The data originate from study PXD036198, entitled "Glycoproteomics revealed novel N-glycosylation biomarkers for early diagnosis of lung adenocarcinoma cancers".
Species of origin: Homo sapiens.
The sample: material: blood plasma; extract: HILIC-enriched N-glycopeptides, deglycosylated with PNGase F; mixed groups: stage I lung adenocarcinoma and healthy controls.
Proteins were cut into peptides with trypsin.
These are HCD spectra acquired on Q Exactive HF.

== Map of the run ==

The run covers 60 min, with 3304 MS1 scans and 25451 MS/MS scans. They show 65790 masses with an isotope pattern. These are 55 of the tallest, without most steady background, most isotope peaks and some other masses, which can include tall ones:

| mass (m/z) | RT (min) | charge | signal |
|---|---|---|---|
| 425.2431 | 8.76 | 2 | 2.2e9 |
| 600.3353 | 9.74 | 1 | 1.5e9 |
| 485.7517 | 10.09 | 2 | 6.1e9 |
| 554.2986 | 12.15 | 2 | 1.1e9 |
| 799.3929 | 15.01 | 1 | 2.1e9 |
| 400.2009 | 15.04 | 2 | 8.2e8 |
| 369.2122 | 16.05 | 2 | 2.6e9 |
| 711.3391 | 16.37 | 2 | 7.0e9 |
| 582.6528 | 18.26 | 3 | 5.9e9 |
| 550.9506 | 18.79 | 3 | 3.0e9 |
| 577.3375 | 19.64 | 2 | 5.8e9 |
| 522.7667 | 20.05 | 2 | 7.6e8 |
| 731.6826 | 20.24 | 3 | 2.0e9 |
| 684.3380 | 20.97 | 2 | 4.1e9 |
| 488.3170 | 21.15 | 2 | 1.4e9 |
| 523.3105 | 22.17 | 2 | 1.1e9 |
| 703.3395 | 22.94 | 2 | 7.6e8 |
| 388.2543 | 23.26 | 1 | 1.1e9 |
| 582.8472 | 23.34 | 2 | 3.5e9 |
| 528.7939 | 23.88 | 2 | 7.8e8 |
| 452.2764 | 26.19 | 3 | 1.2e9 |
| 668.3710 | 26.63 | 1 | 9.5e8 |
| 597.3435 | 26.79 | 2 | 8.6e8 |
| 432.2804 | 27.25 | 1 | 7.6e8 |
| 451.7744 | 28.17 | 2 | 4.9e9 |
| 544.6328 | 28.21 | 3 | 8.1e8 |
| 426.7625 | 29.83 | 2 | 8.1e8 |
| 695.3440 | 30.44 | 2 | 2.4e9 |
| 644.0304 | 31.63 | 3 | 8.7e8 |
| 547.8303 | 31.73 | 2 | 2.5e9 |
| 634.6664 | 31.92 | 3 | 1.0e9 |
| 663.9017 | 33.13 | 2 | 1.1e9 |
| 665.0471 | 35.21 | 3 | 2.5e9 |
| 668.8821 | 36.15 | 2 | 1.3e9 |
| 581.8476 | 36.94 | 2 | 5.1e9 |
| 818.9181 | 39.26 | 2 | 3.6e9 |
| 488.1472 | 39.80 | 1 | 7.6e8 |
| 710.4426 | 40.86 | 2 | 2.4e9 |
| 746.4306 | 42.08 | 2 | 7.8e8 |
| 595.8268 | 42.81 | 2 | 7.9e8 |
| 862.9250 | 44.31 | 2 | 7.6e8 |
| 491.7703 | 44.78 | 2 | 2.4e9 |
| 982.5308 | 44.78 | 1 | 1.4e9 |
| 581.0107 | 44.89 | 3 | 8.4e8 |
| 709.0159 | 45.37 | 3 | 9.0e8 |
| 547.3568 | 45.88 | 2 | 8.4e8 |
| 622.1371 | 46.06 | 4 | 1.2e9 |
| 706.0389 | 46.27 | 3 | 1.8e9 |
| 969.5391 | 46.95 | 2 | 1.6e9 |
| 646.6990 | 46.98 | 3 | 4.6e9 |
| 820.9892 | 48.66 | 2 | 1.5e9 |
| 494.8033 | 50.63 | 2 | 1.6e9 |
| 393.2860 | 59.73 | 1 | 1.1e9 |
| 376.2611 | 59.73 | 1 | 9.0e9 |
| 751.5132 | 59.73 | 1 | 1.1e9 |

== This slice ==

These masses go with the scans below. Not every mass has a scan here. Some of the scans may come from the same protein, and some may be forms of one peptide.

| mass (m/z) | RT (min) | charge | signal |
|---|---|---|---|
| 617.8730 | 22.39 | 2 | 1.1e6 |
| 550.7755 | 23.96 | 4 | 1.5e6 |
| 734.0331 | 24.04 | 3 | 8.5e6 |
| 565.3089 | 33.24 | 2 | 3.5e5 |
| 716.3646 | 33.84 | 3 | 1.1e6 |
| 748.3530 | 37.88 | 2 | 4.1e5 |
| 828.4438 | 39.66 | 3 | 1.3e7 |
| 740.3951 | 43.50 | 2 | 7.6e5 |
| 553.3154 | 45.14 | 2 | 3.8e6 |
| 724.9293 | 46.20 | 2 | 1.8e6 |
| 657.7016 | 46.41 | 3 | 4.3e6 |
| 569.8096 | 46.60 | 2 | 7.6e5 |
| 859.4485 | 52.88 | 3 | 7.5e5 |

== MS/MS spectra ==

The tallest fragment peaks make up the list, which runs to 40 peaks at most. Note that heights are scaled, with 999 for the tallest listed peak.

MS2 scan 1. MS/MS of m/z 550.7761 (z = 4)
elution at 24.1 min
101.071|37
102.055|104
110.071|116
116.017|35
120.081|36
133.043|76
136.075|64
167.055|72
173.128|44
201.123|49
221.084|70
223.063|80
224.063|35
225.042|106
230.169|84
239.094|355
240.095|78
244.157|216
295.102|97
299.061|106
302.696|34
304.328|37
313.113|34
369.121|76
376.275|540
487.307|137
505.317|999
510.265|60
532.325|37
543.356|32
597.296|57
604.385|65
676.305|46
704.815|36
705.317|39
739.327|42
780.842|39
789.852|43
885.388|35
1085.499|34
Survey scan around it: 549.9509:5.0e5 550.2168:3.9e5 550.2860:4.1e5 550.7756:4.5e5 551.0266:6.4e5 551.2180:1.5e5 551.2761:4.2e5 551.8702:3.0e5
Fragment matches: 376.275 y1 +K[TMT6plex] | 505.317 y2 +E | 604.385 y3 +V | 302.696 y3++ | 1085.499 b7 | 676.305 b9++ +HE | 704.815 b10++ +G | 487.307 y2-H2O | 244.157 y2-H2O++ | 739.327 b11-H2O++ | 789.852 b12-H2O++ | 173.128 internal-TV-CO | 201.123 internal-TV | 101.071 immonium Q | 102.055 immonium E | 110.071 immonium H | 133.043 immonium C(cam) | 136.075 immonium Y | 230.169 whole tag | 705.317 b10++ isotope
Proposed peptide: [TMT6plex]-SYSC[Carbamidomethyl]QVMHEGSTVEK[TMT6plex]
Conf.: highly likely, 90%

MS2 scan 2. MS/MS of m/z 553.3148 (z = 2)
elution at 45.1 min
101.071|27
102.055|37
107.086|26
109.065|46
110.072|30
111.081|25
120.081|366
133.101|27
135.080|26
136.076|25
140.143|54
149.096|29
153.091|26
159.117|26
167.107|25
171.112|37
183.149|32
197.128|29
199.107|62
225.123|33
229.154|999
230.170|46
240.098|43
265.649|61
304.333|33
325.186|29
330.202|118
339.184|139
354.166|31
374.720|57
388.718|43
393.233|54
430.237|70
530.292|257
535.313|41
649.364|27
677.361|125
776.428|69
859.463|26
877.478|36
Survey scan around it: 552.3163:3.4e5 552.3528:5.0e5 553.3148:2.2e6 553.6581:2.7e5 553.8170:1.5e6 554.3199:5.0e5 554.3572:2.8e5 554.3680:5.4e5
Fragment matches: 229.154 y2 +PL | 330.202 y3 +T | 393.233 b1 +[TMT6plex]-Y | 530.292 b2 +H | 677.361 b3 +F | 776.428 b4 +V | 388.718 b4++ | 877.478 b5 +T | 859.463 b5-H2O | 430.237 b5-H2O++ | 649.364 a3 | 171.112 internal-TP-CO | 199.107 internal-TP | 110.072 immonium H | 120.081 immonium F | 136.076 immonium Y | 230.170 whole tag
Proposed peptide: [TMT6plex]-YHFVTPL
Conf.: highly likely, 95%

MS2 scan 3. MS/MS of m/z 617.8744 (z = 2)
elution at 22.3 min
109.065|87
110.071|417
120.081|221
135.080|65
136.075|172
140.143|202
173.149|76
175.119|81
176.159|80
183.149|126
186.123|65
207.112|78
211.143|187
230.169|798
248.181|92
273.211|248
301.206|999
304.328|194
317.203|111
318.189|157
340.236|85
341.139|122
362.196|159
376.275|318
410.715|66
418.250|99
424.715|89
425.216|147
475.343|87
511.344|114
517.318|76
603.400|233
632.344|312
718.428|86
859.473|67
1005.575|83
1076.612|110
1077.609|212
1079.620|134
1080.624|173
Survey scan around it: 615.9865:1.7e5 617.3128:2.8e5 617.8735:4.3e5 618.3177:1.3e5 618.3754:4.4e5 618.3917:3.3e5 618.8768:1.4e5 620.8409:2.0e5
Fragment matches: 376.275 y1 +K[TMT6plex] | 475.343 y2 +V | 603.400 y3 +Q | 718.428 y4 +D | 317.203 b1 +[TMT6plex]-S | 418.250 b2 +T | 517.318 b3 +V | 632.344 b4 +D | 859.473 b6 +QV | 230.169 whole tag
Proposed peptide: [TMT6plex]-STVDQVK[TMT6plex]
Conf.: almost certain, 99%

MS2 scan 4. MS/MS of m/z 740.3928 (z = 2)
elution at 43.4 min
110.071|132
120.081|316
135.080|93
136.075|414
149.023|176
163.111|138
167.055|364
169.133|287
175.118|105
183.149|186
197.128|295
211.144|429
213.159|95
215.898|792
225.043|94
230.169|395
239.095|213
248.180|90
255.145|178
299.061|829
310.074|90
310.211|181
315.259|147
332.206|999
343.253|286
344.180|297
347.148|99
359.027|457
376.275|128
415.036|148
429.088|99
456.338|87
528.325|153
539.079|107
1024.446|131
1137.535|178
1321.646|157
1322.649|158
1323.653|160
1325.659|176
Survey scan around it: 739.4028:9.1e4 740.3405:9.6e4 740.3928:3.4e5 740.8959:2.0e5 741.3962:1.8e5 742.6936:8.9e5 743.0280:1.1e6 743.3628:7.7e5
Fragment matches: 175.118 y1 +R | 1024.446 y9 | 1137.535 y10 +I | 343.253 b1 +[TMT6plex]-L | 456.338 b2 +I | 255.145 y2-NH3 | 315.259 a1 | 120.081 immonium F | 230.169 whole tag
Proposed peptide: [TMT6plex]-LIC[Carbamidomethyl]Q[Deamidated]ATGFSPR
Conf.: about even, 45%

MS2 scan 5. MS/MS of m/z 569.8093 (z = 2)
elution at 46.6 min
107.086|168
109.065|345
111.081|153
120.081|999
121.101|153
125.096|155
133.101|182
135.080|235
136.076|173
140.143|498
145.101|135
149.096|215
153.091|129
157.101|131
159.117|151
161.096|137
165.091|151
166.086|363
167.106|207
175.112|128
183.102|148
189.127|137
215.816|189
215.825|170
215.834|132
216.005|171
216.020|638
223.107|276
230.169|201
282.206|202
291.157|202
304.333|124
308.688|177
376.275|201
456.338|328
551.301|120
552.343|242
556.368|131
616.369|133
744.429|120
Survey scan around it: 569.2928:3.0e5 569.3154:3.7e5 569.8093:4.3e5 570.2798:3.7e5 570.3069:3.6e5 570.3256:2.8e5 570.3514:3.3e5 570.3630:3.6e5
Fragment matches: 166.086 y1 +F | 223.107 y2 +G | 456.338 b2 +[TMT6plex]-LI | 616.369 b3 +C[Carbamidomethyl] | 744.429 b4 +Q | 120.081 immonium F | 230.169 whole tag
Proposed peptide: [TMT6plex]-LIC[Carbamidomethyl]QATGF
Conf.: almost certain, 98%

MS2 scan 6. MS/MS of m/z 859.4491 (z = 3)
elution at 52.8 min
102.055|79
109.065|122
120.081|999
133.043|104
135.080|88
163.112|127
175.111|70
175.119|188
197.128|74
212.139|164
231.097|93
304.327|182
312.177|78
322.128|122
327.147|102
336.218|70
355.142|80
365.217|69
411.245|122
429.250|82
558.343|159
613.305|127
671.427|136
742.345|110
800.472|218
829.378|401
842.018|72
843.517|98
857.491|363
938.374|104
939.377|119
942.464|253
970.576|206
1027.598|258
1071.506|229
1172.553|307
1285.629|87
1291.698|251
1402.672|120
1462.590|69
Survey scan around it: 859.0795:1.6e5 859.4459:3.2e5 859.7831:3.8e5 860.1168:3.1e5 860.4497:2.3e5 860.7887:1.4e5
Fragment matches: 175.119 y1 +R | 312.177 y2 +H | 411.245 y3 +V | 613.305 y5 +SD | 742.345 y6 +E | 829.378 y7 +S | 942.464 y8 +L | 1071.506 y9 +E | 1172.553 y10 +T | 1285.629 y11 +L | 558.343 b3 +[TMT6plex]-SQI | 671.427 b4 +L | 800.472 b5 +E | 857.491 b6 +G | 970.576 b7 +L | 1027.598 b8 +G | 231.097 internal-TE | 102.055 immonium E | 120.081 immonium F
Proposed peptide: [TMT6plex]-SQILEGLGFN[Deamidated]LTELSESDVHR selected as M+2
Conf.: more likely than not, 65%
Other contenders: [TMT6plex]-SQILEGLGFNLTELSESDVHR selected as M+3 - less likely, 25%
A deamidated peptide is hard to tell from a heavier isotope of the unmodified one.

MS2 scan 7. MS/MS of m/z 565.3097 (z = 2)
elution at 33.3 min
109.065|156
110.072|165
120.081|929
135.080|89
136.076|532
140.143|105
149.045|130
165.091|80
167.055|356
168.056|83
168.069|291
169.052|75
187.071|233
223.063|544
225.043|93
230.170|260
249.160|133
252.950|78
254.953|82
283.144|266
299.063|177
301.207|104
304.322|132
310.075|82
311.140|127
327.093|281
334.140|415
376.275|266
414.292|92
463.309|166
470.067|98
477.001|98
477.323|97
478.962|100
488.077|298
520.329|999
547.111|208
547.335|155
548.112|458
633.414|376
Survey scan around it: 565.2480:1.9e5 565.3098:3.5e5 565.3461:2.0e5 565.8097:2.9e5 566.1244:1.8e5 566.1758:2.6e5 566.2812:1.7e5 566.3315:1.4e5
Fragment matches: 376.275 y1 +K[TMT6plex] | 463.309 y2 +S | 520.329 y3 +G | 633.414 y4 +I | 187.071 b2 +GE | 334.140 b3 +F | 283.144 internal-FY-CO | 311.140 internal-FY | 120.081 immonium F | 136.076 immonium Y | 230.170 whole tag
Proposed peptide: GEFYIGSK[TMT6plex]
Conf.: almost certain, 99%

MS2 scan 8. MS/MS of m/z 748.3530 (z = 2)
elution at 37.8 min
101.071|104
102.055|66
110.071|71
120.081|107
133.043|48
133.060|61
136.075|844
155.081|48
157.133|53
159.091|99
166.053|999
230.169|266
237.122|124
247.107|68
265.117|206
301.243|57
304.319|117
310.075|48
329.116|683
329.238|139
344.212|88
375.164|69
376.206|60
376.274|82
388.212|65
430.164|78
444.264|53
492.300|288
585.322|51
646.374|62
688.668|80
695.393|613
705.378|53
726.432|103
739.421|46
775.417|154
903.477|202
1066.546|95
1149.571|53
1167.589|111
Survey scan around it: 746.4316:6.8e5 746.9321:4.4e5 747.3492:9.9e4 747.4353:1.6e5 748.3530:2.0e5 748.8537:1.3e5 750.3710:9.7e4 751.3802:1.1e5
Fragment matches: 166.053 y1 +M[Oxidation] | 329.116 y2 +Y | 430.164 y3 +T | 329.238 b1 +[TMT6plex]-V | 492.300 b2 +Y | 646.374 b4 +PG | 775.417 b5 +E | 903.477 b6 +Q | 1066.546 b7 +Y | 1167.589 b8 +T | 265.117 y2-CH4SO | 1149.571 b8-H2O | 301.243 a1 | 155.081 internal-PG | 101.071 immonium Q | 102.055 immonium E | 136.075 immonium Y | 230.169 whole tag
Proposed peptide: [TMT6plex]-VYPGEQYTYM[Oxidation]
Conf.: almost certain, 99%

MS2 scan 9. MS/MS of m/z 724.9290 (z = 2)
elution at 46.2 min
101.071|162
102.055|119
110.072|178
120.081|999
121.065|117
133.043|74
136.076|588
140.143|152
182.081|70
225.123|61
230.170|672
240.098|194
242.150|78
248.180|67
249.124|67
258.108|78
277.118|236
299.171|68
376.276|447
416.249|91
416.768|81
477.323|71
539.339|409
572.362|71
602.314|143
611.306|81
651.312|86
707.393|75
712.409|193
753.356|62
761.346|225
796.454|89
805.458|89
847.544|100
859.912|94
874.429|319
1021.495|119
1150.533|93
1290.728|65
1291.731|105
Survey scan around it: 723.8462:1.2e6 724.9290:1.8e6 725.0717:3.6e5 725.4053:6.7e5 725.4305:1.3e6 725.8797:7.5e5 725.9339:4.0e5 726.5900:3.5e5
Fragment matches: 376.276 y1 +K[TMT6plex] | 477.323 y2 +T | 847.544 y6 | 416.249 b1 +[TMT6plex]-W | 602.314 b3 +AD | 230.170 whole tag
Proposed peptide: [TMT6plex]-WADLSGITK[TMT6plex]
Conf.: highly likely, 90%

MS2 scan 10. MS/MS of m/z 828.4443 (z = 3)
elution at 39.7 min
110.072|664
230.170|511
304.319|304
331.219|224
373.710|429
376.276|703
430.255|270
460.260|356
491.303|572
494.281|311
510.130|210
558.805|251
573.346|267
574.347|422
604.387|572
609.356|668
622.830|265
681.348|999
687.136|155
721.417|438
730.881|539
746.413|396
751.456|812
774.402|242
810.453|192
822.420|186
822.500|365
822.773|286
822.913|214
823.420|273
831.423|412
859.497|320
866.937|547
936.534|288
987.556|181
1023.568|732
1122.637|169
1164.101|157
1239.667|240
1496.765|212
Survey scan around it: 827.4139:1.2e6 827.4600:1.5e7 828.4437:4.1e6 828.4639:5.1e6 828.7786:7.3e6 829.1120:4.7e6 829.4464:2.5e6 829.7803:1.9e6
Fragment matches: 376.276 y1 +K[TMT6plex] | 491.303 y2 +D | 604.387 y3 +L | 751.456 y4 +F | 822.500 y5 +A | 936.534 y6 +N | 1023.568 y7 +S | 1122.637 y8 +V | 609.356 b3 +[TMT6plex]-ELH | 746.413 b4 +H | 373.710 b4++ | 859.497 b5 +L | 430.255 b5++ | 987.556 b6 +Q | 494.281 b6++ | 558.805 b7++ +E | 622.830 b8++ +Q | 460.260 y6-NH3++ | 331.219 a1 | 110.072 immonium H | 230.170 whole tag
Proposed peptide: [TMT6plex]-ELHHLQEQN[Deamidated]VSNAFLDK[TMT6plex] selected as M+2
Conf.: more likely than not, 80%
Other contenders: [TMT6plex]-ELHHLQEQNVSNAFLDK[TMT6plex] selected as M+3 - less likely, 10%
A deamidated peptide is hard to tell from a heavier isotope of the unmodified one.

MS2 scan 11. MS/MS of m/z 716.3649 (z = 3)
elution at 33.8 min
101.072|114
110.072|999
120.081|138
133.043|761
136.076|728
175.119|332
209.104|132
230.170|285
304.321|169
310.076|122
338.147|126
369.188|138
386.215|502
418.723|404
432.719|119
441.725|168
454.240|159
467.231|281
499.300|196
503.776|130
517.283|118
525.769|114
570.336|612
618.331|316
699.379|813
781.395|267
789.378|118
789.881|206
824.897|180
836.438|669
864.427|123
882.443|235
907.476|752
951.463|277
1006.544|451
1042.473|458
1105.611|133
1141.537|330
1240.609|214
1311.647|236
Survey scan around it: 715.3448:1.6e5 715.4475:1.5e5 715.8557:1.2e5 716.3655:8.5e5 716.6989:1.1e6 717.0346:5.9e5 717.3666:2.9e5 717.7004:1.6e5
Fragment matches: 175.119 y1 +R | 386.215 y3 +PN | 499.300 y4 +L | 570.336 y5 +A | 699.379 y6 +E | 836.438 y7 +H | 418.723 y7++ | 907.476 y8 +A | 454.240 y8++ | 1006.544 y9 +V | 503.776 y9++ | 1105.611 y10 +V | 517.283 b3 +[TMT6plex]-TGE | 618.331 b4 +T | 781.395 b5 +Y | 882.443 b6 +T | 1042.473 b7 +C[Carbamidomethyl] | 1141.537 b8 +V | 1240.609 b9 +V | 1311.647 b10 +A | 789.378 b12++ +HE | 824.897 b13++ +A | 369.188 y3-NH3 | 864.427 b6-H2O | 209.104 internal-AH | 338.147 internal-AHE | 110.072 immonium H | 133.043 immonium C(cam) | 136.076 immonium Y | 230.170 whole tag | 789.881 b12++ isotope
Proposed peptide: [TMT6plex]-TGETYTC[Carbamidomethyl]VVAHEALPNR
Conf.: almost certain, 99%

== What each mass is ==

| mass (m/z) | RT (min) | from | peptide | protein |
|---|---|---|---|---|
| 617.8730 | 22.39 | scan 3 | [TMT6plex]-STVDQVK[TMT6plex] | CP |
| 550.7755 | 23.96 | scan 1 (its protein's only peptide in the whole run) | [TMT6plex]-SYSC[Carbamidomethyl]QVMHEGSTVEK[TMT6plex] | IGLL1 (rests on one peptide) |
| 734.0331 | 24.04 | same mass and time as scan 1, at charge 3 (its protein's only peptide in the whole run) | [TMT6plex]-SYSC[Carbamidomethyl]QVMHEGSTVEK[TMT6plex] | IGLL1 (rests on one peptide) |
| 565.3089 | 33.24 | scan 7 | GEFYIGSK[TMT6plex] | CP |
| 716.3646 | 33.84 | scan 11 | [TMT6plex]-TGETYTC[Carbamidomethyl]VVAHEALPNR | IGHM |
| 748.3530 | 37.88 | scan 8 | [TMT6plex]-VYPGEQYTYM[Oxidation] | CP |
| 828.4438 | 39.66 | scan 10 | [TMT6plex]-ELHHLQEQN[Deamidated]VSNAFLDK[TMT6plex] selected as M+2 (uncertain) | CP |
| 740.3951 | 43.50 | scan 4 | [TMT6plex]-LIC[Carbamidomethyl]Q[Deamidated]ATGFSPR (only a guess) | IGHM (or a close relative), if the peptide is right |
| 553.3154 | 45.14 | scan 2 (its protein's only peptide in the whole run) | [TMT6plex]-YHFVTPL | ITIH3 (rests on one peptide) |
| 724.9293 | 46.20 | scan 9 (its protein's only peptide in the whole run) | [TMT6plex]-WADLSGITK[TMT6plex] | SERPINA4 (rests on one peptide) |
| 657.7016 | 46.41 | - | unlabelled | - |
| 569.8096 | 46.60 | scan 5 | [TMT6plex]-LIC[Carbamidomethyl]QATGF | IGHM (or a close relative) |
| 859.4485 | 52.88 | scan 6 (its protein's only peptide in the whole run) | [TMT6plex]-SQILEGLGFN[Deamidated]LTELSESDVHR selected as M+2 (uncertain) | SERPINA4 (rests on one peptide) |

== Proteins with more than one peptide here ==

- Scans 3, 7, 8 and 10: 4 peptides of Ceruloplasmin (CP, P00450). These scans cover residues 149-158, 754-778 and 881-887 of its 1065 residues.
- Scans 5 and 11: 2 peptides of Immunoglobulin heavy constant mu (IGHM, P01871). These scans cover residues 132-139 and 407-423 of its 474 residues. 1 of the peptides could also come from a close relative. Scan 4 may belong here too.
- Scans 6 and 9: 2 peptides of Kallistatin (SERPINA4, P29622). These scans cover residues 99-119 and 345-353 of its 427 residues.